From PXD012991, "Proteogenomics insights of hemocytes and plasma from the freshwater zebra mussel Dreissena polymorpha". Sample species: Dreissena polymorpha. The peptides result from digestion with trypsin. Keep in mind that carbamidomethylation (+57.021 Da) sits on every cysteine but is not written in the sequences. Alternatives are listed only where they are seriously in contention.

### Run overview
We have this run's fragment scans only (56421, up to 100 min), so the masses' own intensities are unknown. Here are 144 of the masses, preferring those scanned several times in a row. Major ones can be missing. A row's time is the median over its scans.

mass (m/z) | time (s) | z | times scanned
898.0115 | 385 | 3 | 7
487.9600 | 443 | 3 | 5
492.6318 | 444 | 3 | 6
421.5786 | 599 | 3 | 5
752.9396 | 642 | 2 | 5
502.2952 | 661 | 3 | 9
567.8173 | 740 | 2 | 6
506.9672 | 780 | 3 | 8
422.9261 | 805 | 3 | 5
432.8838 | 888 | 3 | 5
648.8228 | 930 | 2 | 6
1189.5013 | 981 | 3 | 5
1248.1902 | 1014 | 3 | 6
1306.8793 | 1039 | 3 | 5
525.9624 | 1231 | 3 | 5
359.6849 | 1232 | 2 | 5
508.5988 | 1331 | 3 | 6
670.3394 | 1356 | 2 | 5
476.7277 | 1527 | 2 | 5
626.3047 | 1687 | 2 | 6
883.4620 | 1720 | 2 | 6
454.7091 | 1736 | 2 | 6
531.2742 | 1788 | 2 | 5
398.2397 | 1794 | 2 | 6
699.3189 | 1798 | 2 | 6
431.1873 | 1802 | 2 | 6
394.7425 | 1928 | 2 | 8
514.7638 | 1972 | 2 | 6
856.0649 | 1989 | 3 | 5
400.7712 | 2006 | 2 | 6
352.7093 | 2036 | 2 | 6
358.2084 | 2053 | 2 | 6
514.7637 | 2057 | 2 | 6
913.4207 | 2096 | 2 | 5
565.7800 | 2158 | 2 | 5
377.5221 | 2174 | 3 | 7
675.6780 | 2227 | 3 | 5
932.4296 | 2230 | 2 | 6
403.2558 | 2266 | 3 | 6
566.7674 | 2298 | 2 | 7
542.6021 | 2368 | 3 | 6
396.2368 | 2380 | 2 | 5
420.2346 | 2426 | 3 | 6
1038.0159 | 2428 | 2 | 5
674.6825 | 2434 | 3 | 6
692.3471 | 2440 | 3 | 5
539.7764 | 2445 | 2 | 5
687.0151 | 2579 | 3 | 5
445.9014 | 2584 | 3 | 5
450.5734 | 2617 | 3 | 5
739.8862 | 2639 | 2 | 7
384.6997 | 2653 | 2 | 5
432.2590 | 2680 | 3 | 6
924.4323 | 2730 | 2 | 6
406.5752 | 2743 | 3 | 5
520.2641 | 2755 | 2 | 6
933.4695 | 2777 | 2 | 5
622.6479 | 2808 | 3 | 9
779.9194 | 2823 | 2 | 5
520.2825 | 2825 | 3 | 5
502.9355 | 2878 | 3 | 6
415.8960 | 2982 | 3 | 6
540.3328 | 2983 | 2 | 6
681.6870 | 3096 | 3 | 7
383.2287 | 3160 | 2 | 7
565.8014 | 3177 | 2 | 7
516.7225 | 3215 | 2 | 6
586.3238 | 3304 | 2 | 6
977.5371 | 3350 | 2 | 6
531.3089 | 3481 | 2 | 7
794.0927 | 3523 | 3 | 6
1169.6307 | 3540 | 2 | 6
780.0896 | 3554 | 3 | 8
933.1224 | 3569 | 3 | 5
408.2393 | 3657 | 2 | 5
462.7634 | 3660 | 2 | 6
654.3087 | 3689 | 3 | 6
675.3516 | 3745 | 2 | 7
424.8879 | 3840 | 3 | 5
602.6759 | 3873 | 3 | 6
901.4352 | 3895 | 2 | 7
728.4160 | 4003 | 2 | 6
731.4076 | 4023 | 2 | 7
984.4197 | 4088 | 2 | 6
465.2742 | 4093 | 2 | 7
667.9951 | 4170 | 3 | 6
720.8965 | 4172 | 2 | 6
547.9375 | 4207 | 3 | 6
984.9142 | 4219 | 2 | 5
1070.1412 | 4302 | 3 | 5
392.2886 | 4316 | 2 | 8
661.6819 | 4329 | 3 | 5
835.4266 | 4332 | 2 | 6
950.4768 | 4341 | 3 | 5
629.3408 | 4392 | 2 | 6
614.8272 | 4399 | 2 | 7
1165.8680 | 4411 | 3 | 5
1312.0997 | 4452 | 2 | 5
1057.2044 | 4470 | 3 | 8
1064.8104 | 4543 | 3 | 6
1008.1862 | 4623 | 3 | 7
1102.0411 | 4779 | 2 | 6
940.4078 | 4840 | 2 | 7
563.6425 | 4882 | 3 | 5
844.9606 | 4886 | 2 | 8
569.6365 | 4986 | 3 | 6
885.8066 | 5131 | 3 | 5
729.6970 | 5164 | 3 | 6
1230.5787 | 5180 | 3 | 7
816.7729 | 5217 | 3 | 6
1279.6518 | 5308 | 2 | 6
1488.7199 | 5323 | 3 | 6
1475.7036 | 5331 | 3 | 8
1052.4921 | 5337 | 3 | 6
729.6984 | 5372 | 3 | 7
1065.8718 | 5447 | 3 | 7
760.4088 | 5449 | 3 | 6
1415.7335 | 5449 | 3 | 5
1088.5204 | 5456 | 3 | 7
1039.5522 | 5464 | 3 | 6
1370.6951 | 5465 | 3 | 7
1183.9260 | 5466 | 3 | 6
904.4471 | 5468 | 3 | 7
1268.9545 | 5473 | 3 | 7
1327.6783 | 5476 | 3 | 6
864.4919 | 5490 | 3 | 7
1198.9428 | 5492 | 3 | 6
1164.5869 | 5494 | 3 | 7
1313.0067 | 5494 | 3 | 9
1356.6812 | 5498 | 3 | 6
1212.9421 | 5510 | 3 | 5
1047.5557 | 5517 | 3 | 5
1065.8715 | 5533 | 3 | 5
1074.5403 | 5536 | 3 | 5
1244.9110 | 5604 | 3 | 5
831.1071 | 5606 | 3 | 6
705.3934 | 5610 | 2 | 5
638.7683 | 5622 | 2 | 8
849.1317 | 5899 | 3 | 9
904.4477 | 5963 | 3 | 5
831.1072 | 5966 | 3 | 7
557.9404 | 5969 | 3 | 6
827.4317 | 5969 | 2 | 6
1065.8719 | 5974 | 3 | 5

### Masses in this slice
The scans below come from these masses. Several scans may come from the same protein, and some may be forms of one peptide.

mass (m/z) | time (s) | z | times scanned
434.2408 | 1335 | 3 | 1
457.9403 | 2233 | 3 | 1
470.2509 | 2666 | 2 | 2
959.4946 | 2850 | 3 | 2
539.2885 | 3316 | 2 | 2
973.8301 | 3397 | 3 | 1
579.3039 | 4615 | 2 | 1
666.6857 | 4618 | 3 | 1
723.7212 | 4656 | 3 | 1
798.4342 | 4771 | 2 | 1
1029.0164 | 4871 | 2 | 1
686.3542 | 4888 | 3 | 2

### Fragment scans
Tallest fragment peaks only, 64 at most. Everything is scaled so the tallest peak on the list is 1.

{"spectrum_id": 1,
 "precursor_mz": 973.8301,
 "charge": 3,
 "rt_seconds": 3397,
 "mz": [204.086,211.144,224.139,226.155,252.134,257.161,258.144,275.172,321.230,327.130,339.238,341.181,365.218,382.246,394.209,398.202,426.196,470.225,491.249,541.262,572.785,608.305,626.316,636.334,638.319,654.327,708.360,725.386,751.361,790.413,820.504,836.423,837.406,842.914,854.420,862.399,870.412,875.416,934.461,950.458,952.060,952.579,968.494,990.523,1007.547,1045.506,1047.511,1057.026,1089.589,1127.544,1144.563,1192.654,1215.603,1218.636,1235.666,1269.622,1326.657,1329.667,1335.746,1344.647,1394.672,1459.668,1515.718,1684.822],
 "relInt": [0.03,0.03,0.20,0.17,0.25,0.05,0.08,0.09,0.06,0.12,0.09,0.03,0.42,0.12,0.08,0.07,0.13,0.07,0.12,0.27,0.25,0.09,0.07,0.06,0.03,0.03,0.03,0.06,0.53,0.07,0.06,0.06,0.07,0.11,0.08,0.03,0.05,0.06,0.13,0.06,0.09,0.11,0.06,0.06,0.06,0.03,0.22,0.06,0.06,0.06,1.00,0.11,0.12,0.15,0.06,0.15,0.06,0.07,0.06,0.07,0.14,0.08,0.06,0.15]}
Peak assignments:
275.172	y2 +QK
491.249	y4 +SE
751.361	y6 +PY
950.458	y8 +AQ
1047.511	y9 +P
1144.563	y10 +P
572.785	y10^2
1215.603	y11 +A
608.305	y11^2
1344.647	y12 +E
1459.668	y13 +D
1684.822	y15 +PK
842.914	y15^2
1057.026	y19^2
1269.622	y23^2
382.246	b3 +K[+43.0058]PL
708.360	b6 +PDN
1007.547	b9 +VSI
1235.666	b11 +VE
257.161	y2-H2O
258.144	y2-NH3
862.399	y7-NH3
1127.544	y10-NH3
252.134	b2-NH3
365.218	b3-NH3
790.413	b7-NH3
990.523	b9-NH3
1089.589	b10-NH3
1218.636	b11-NH3
211.144	int. PL
226.155	int. PK
327.130	int. PDN
341.181	int. PKD
394.209	int. PPAQ
426.196	int. PDNV
470.225	int. EPKD
541.262	int. PKDEA
626.316	int. PDNVSI
636.334	int. PLPDNV
638.319	int. PKDEAP
654.327	int. PPAQPY
Peptide candidates:
1. K[+43.0058]PLPDNVSIVEPKDEAPPAQPYSEQK (65%)
2. [+43.0058]-KPLPDNVSIVEPKDEAPPAQPYSEQK (25%)
The peaks do not settle the modification site.

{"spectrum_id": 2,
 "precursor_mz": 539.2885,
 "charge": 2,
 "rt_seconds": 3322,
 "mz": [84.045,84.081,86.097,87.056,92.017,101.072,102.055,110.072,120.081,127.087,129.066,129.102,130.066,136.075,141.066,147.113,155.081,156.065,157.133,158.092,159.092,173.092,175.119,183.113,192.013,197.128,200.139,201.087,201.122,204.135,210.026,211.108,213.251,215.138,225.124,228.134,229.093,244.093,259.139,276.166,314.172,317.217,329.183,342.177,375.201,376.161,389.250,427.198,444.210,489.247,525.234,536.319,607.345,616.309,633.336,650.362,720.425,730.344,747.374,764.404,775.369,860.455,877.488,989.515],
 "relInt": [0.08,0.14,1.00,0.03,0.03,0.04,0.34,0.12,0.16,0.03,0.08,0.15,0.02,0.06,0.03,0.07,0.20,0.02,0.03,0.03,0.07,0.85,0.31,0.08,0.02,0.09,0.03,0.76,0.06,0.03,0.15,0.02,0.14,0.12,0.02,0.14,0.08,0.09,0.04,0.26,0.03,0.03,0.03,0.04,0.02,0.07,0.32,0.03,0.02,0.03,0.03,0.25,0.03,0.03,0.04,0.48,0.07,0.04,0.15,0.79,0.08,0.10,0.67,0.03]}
Peak assignments:
175.119	y1 +R
276.166	y2 +T
389.250	y3 +L
536.319	y4 +F
650.362	y5 +N
764.404	y6 +N
877.488	y7 +L
201.087	b2 +AE
314.172	b3 +L
158.092	y1-NH3
259.139	y2-NH3
633.336	y5-NH3
747.374	y6-NH3
860.455	y7-NH3
525.234	b5-NH3
173.092	a2
197.128	int. LT-H2O
200.139	int. LN-CO
215.138	int. LT
228.134	int. LN
229.093	int. NN
342.177	int. LNN
375.201	int. NFL
376.161	int. NNF
489.247	int. LNNF
84.045	imm(E-H2O)
86.097	imm(L/I)
87.056	imm(N)
102.055	imm(E)
120.081	imm(F)
Peptide candidates:
1. AELNNFLTR (99%)

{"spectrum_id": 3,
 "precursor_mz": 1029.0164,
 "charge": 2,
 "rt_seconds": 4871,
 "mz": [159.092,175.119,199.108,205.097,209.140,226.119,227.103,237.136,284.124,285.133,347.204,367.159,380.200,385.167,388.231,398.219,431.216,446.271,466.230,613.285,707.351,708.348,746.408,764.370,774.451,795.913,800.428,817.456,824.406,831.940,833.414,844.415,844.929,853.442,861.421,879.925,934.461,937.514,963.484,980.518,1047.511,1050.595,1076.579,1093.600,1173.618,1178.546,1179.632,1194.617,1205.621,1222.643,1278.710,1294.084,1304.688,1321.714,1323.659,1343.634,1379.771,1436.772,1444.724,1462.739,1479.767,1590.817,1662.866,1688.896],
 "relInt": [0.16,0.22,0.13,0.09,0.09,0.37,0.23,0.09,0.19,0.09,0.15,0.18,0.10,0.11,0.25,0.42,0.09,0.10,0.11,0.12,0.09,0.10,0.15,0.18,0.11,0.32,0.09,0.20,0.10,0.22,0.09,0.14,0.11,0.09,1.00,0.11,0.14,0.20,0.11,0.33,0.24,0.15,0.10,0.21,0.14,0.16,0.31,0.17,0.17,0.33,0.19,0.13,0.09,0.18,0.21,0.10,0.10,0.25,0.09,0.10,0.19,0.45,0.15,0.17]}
Peak assignments: no ion series assigned
Peptide candidates: none found

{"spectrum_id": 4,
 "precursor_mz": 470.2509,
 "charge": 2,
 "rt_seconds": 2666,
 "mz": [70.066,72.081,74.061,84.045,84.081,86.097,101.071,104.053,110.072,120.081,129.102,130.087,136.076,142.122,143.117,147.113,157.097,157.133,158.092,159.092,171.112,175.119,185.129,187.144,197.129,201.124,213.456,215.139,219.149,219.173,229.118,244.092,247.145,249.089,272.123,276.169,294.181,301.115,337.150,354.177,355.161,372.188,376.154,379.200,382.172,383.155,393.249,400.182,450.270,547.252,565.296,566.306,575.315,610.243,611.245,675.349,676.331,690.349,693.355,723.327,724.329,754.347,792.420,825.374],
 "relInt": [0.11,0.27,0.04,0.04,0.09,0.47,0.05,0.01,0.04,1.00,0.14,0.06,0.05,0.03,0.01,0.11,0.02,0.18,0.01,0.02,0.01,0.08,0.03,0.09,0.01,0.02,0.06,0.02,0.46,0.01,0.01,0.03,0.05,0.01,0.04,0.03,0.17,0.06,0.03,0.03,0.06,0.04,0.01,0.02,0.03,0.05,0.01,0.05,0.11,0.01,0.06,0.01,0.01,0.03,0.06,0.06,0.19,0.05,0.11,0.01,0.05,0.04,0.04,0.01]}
Peak assignments:
147.113	y1 +K
294.181	y2 +F
393.249	y3 +V
450.270	y4 +G
565.296	y5 +D
693.355	y6 +Q
792.420	y7 +V
247.145	b2 +FV
547.252	b5 +QDG
129.102	y1-H2O
130.087	y1-NH3
276.169	y2-H2O
675.349	y6-H2O
676.331	y6-NH3
219.149	a2
157.097	int. GV
244.092	int. QD
272.123	int. DGV
301.115	int. QDG
400.182	int. VQDG
72.081	imm(V)
84.045	imm(Q-NH3)
84.081	imm(K-NH3)
101.071	imm(Q)
120.081	imm(F)
Peptide candidates:
1. FVQDGVFK (99%)

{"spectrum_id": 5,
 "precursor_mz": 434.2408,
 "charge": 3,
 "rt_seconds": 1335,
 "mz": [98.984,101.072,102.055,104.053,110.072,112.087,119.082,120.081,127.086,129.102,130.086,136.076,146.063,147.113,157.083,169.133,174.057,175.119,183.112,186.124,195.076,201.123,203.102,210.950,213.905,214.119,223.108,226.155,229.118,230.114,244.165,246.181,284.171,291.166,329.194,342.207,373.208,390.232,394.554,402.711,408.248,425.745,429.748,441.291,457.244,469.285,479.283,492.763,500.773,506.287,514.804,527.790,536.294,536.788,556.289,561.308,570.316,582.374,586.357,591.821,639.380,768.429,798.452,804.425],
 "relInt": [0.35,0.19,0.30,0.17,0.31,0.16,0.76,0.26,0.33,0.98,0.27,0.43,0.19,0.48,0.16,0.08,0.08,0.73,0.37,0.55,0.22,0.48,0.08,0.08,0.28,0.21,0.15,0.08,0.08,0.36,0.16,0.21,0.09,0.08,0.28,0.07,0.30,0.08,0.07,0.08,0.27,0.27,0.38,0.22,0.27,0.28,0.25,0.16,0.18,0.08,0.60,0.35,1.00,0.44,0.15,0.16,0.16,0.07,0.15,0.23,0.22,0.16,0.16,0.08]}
Peak assignments:
175.119	y1 +R
373.208	y6^2
429.748	y7^2 +L
479.283	y8^2 +V
230.114	b2 +TQ
457.244	b8^2
527.790	y9-NH3^2
591.821	y10-NH3^2
101.072	imm(Q)
102.055	imm(E)
112.087	imm(R-NH3)
Peptide candidates:
1. TQNVLGEK[+43.0058]GRR (80%)

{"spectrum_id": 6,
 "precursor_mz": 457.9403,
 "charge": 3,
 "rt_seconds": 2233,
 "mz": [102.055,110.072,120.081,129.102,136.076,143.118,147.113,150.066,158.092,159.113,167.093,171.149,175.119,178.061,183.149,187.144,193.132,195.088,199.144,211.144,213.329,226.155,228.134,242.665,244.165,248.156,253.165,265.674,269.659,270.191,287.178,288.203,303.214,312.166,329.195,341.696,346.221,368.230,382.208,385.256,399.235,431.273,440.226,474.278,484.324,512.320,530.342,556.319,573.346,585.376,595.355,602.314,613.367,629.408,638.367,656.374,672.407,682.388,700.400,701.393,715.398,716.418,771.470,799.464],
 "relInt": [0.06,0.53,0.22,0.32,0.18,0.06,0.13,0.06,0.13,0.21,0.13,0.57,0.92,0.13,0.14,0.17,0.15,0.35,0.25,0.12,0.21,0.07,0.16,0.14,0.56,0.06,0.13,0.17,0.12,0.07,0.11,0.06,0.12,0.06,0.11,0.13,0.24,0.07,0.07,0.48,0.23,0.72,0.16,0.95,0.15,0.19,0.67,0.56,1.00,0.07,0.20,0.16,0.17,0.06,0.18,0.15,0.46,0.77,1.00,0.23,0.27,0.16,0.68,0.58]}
Peak assignments:
175.119	y1 +R
346.221	y2 +K[+43.0058]
474.278	y3 +Q
573.346	y4 +V
287.178	y4^2
672.407	y5 +V
270.191	b2 +IR
399.235	b3 +E
512.320	b4 +L
613.367	b5 +T
700.400	b6 +S
799.464	b7 +V
158.092	y1-NH3
329.195	y2-NH3
556.319	y4-NH3
253.165	b2-NH3
382.208	b3-NH3
595.355	b5-H2O
682.388	b6-H2O
341.696	b6-H2O^2
484.324	a4
585.376	a5
771.470	a7
171.149	int. VV-CO
199.144	int. VV
228.134	int. VQ
102.055	imm(E)
Peptide candidates:
1. IRELTSVVQK[+43.0058]R (90%)

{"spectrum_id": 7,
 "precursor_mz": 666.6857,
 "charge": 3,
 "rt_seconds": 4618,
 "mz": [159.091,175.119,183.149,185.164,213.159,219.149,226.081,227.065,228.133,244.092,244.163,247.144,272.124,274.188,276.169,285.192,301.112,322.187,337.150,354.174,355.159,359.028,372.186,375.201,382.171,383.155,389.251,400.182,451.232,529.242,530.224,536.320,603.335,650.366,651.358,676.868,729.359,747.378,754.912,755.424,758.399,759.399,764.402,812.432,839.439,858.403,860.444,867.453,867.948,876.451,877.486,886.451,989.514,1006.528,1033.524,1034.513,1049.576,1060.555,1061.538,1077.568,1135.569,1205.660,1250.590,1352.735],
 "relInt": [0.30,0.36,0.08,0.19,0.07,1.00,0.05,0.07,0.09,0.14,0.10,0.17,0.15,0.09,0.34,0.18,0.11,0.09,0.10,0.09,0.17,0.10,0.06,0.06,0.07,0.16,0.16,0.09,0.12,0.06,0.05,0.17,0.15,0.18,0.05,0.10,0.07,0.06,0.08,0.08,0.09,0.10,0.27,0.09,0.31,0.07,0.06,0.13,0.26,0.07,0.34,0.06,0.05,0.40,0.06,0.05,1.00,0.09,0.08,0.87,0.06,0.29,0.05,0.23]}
Relative to scan 2, the neutral mass is about 920.47 Da heavier. The peaks in common include that scan's y1, y2, y3, y4, y5, y6 and y7.
Peak assignments:
175.119	y1 +R
276.169	y2 +T
389.251	y3 +L
536.320	y4 +F
650.366	y5 +N
764.402	y6 +N
877.486	y7 +L
1006.528	y8 +E
1077.568	y9 +A
1205.660	y10 +K
603.335	y10^2
1352.735	y11 +F
676.868	y11^2
754.912	y13^2 +GV
812.432	y14^2 +D
876.451	y15^2 +Q
247.144	b2 +FV
375.201	b3 +Q
747.378	y6-NH3
989.514	y8-NH3
1060.555	y9-NH3
867.453	y15-H2O^2
867.948	y15-NH3^2
529.242	b5-H2O
530.224	b5-NH3
219.149	a2
228.133	int. VQ
244.092	int. QD
272.124	int. DGV
301.112	int. QDG
400.182	int. VQDG
Peptide candidates:
1. FVQDGVFKAELNNFLTR (99%)

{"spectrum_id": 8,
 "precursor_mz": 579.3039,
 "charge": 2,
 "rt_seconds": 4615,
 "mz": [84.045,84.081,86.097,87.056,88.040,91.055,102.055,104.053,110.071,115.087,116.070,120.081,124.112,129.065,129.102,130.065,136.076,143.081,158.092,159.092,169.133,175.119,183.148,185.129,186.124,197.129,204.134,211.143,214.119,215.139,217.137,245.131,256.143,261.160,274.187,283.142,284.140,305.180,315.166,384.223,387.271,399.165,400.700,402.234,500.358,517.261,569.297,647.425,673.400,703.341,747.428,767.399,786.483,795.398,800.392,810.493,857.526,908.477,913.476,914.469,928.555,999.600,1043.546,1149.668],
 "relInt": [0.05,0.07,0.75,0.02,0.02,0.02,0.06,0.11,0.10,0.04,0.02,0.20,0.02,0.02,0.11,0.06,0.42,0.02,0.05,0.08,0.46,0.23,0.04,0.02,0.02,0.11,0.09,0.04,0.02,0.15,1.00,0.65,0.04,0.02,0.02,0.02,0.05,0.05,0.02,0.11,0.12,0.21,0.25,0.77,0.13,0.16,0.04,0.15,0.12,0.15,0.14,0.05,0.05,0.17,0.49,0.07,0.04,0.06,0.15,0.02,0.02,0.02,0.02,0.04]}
Peak assignments:
204.134	y2 +GK
305.180	y3 +T
402.234	y4 +P
517.261	y5 +D
703.341	y6 +W
800.392	y7 +P
400.700	y7^2
913.476	y8 +L
245.131	b2 +IM
129.102	y1-H2O
186.124	y2-H2O
384.223	y4-H2O
217.137	a2
183.148	int. LP-CO
211.143	int. LP
256.143	int. PW-CO
284.140	int. PW
399.165	int. PWD
84.081	imm(K-NH3)
86.097	imm(L/I)
88.040	imm(D)
104.053	imm(M)
159.092	imm(W)
Peptide candidates:
1. IMLPWDPTGK (99%)

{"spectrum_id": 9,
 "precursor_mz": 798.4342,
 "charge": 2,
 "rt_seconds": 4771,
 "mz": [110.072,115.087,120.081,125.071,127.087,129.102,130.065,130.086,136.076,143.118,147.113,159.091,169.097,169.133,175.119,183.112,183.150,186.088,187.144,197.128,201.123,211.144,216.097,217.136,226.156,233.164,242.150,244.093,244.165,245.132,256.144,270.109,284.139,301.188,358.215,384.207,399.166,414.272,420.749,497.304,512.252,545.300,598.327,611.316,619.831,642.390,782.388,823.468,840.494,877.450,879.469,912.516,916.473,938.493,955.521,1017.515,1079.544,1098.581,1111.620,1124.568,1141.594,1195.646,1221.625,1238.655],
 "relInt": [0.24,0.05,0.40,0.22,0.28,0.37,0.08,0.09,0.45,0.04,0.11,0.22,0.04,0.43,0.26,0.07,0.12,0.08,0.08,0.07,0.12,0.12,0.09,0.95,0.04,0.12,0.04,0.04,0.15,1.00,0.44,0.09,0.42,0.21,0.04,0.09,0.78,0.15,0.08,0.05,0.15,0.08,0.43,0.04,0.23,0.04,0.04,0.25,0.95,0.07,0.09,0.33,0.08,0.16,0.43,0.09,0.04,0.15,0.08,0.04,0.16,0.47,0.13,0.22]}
Compared with scan 8, the neutral mass is about 438.26 Da heavier. The peaks in common include scan 8's b2. Moved by the same mass: scan 8's y2 to 642.390 (y6 here), y4 to 840.494 (y8 here), y5 to 955.521 (y9 here), y6 to 1141.594 (y10 here), y7 to 1238.655 (y11 here).
Peak assignments:
147.113	y1 +K
244.165	y2 +P
301.188	y3 +G
414.272	y4 +I
642.390	y6 +GK[+43.0058]
840.494	y8 +PT
420.749	y8^2
955.521	y9 +D
1141.594	y10 +W
1238.655	y11 +P
619.831	y11^2
245.132	b2 +IM
358.215	b3 +L
129.102	y1-H2O
130.086	y1-NH3
226.156	y2-H2O
823.468	y8-NH3
938.493	y9-NH3
1124.568	y10-NH3
1221.625	y11-NH3
611.316	y11-NH3^2
217.136	a2
183.150	int. LP-CO
211.144	int. LP
256.144	int. PW-CO
284.139	int. PW
399.166	int. PWD
512.252	int. LPWD
159.091	imm(W)
Peptide candidates:
1. IMLPWDPTGK[+43.0058]IGPK (90%)

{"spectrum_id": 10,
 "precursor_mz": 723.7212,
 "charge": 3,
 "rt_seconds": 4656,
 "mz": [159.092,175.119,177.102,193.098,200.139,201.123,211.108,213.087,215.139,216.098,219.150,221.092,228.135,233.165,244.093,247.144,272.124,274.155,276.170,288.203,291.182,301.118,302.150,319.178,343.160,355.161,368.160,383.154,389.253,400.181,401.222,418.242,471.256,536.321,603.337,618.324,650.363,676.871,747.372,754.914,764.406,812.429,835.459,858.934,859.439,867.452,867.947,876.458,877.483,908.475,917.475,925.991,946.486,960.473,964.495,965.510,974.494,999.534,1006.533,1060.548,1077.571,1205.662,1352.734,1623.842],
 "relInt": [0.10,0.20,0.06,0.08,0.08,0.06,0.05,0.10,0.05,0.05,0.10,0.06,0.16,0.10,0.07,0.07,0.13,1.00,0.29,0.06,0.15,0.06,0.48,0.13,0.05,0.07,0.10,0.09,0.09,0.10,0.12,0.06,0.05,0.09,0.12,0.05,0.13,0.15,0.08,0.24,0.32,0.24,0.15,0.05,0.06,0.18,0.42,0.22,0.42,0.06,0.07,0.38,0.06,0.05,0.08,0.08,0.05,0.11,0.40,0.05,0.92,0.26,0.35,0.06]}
Against scan 7, the neutral mass is about 171.11 Da heavier. Recurring here: scan 7's y9, y10, y10^2, y11, y11^2, y13^2, y14^2 and y15^2. Moved by the same mass: that scan's b2 to 418.242 (b3 here).
Peak assignments:
175.119	y1 +R
276.170	y2 +T
389.253	y3 +L
536.321	y4 +F
650.363	y5 +N
764.406	y6 +N
877.483	y7 +L
1006.533	y8 +E
1077.571	y9 +A
1205.662	y10 +K
603.337	y10^2
1352.734	y11 +F
676.871	y11^2
754.914	y13^2 +GV
1623.842	y14 +D
812.429	y14^2
876.458	y15^2 +Q
925.991	y16^2 +V
999.534	y17^2 +F
319.178	b2 +K[+43.0058]F
418.242	b3 +V
964.495	b8
747.372	y6-NH3
1060.548	y9-NH3
867.452	y15-H2O^2
867.947	y15-NH3^2
917.475	y16-NH3^2
302.150	b2-NH3
401.222	b3-NH3
946.486	b8-H2O
291.182	a2
200.139	int. KA
215.139	int. LT
216.098	int. QD-CO
219.150	int. FV-CO
228.135	int. VQ
244.093	int. QD
247.144	int. FV
272.124	int. DGV
343.160	int. VQD
400.181	int. VQDG
Peptide candidates:
1. K[+43.0058]FVQDGVFKAELNNFLTR (85%)
2. [+43.0058]-KFVQDGVFKAELNNFLTR (5%)
The peaks do not settle the modification site.

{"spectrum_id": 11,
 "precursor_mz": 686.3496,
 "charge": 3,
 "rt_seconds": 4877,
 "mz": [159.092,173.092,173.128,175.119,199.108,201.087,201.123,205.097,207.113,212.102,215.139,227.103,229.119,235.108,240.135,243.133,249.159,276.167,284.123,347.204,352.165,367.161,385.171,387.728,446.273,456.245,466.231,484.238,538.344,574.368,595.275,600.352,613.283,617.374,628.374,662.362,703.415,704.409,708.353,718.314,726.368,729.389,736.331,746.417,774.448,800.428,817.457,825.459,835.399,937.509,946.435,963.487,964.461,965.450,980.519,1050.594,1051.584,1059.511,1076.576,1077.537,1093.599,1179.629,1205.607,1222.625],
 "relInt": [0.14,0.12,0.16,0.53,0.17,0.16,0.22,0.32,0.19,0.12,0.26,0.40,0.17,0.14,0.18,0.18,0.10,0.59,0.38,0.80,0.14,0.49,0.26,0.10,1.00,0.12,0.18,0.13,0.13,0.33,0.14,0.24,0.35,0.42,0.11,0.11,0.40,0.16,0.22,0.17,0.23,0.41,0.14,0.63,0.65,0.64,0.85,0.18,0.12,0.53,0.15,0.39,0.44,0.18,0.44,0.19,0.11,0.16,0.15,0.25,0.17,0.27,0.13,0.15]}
Peak assignments:
175.119	y1 +R
276.167	y2 +T
347.204	y3 +A
446.273	y4 +V
617.374	y5 +K[+43.0058]
746.417	y6 +E
817.457	y7 +A
980.519	y8 +Y
1093.599	y9 +L
205.097	b2 +FG
352.165	b3 +F
736.331	b7
835.399	b8 +V
600.352	y5-NH3
729.389	y6-NH3
800.428	y7-NH3
963.487	y8-NH3
1076.576	y9-NH3
1205.607	y10-NH3
718.314	b7-H2O
946.435	b9-H2O
1059.511	b10-H2O
173.092	int. AT
173.128	int. TV-CO
199.108	int. PE-CO
201.087	int. AE
201.123	int. TV
207.113	int. YA-CO
215.139	int. EL-CO
227.103	int. PE
229.119	int. VE
235.108	int. YA
243.133	int. EL
284.123	int. PEG
385.171	int. PEGT
484.238	int. PEGTV
613.283	int. PEGTVE
Peptide candidates:
1. FGFPEGTVELYAEK[+43.0058]VATR (90%)

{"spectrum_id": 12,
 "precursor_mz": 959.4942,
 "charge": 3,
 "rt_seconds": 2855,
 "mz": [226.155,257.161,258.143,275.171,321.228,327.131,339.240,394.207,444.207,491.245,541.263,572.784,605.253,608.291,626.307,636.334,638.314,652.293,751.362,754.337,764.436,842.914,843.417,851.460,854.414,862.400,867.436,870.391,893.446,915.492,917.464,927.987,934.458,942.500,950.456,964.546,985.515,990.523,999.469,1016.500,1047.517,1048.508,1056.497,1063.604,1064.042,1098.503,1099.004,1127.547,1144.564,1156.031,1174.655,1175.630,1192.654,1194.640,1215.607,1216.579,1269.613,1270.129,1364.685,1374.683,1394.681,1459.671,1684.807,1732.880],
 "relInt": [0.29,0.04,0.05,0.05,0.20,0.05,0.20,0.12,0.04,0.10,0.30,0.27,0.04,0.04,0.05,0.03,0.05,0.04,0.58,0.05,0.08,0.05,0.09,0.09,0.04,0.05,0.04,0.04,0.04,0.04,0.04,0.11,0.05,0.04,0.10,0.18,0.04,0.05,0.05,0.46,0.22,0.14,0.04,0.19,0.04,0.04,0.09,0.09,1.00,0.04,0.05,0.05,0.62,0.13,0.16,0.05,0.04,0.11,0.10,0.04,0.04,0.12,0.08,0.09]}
Peak assignments:
275.171	y2 +QK
491.245	y4 +SE
751.362	y6 +PY
950.456	y8 +AQ
1047.517	y9 +P
1144.564	y10 +P
572.784	y10^2
1215.607	y11 +A
1459.671	y13 +DE
1684.807	y15 +PK
842.914	y15^2
1269.613	y23^2
1374.683	y25^2 +PL
226.155	b2 +KP
339.240	b3 +L
764.436	b7
851.460	b8 +S
964.546	b9 +I
1063.604	b10 +V
1192.654	b11 +E
915.492	b17^2
257.161	y2-H2O
258.143	y2-NH3
862.400	y7-NH3
1127.547	y10-NH3
1048.508	y19-NH3^2
321.228	b3-H2O
1174.655	b11-H2O
1175.630	b11-NH3
990.523	b19-H2O^2
327.131	int. PDN
394.207	int. PPAQ
444.207	int. KDEA
541.263	int. PKDEA
605.253	int. PYSEQ
636.334	int. PLPDNV
638.314	int. PKDEAP
843.417	y15^2 M+1
Peptide candidates:
1. KPLPDNVSIVEPKDEAPPAQPYSEQK (99%)

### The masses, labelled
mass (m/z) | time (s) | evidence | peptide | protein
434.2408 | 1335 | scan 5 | TQNVLGEK[+43.0058]GRR (uncertain) | 40S ribosomal protein S3 (A0A9D4KPG3), if the peptide is right
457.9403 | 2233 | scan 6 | IRELTSVVQK[+43.0058]R | 40S ribosomal protein S3 (A0A9D4KPG3)
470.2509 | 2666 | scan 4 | FVQDGVFK | 40S ribosomal protein S3 (A0A9D4KPG3)
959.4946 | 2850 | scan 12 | KPLPDNVSIVEPKDEAPPAQPYSEQK | 40S ribosomal protein S3 (A0A9D4KPG3)
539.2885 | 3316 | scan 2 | AELNNFLTR | 40S ribosomal protein S3 (A0A9D4KPG3)
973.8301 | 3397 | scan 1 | K[+43.0058]PLPDNVSIVEPKDEAPPAQPYSEQK (site uncertain) | 40S ribosomal protein S3 (A0A9D4KPG3)
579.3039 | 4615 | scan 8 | IMLPWDPTGK | 40S ribosomal protein S3 (A0A9D4KPG3)
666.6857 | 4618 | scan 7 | FVQDGVFKAELNNFLTR | 40S ribosomal protein S3 (A0A9D4KPG3)
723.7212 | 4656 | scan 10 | K[+43.0058]FVQDGVFKAELNNFLTR (site uncertain) | 40S ribosomal protein S3 (A0A9D4KPG3)
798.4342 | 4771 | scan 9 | IMLPWDPTGK[+43.0058]IGPK | 40S ribosomal protein S3 (A0A9D4KPG3)
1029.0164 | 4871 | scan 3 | unassigned | -
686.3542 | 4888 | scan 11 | FGFPEGTVELYAEK[+43.0058]VATR | 40S ribosomal protein S3 (A0A9D4KPG3)

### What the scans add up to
- Scans 1, 2, 4, 6, 7, 8, 9, 10, 11 and 12: 9 peptides of 40S ribosomal protein S3 (DPMN_117223, A0A9D4KPG3). These scans cover residues 10-27, 66-94 and 188-227 of its 243 residues. Scan 5 may belong here too.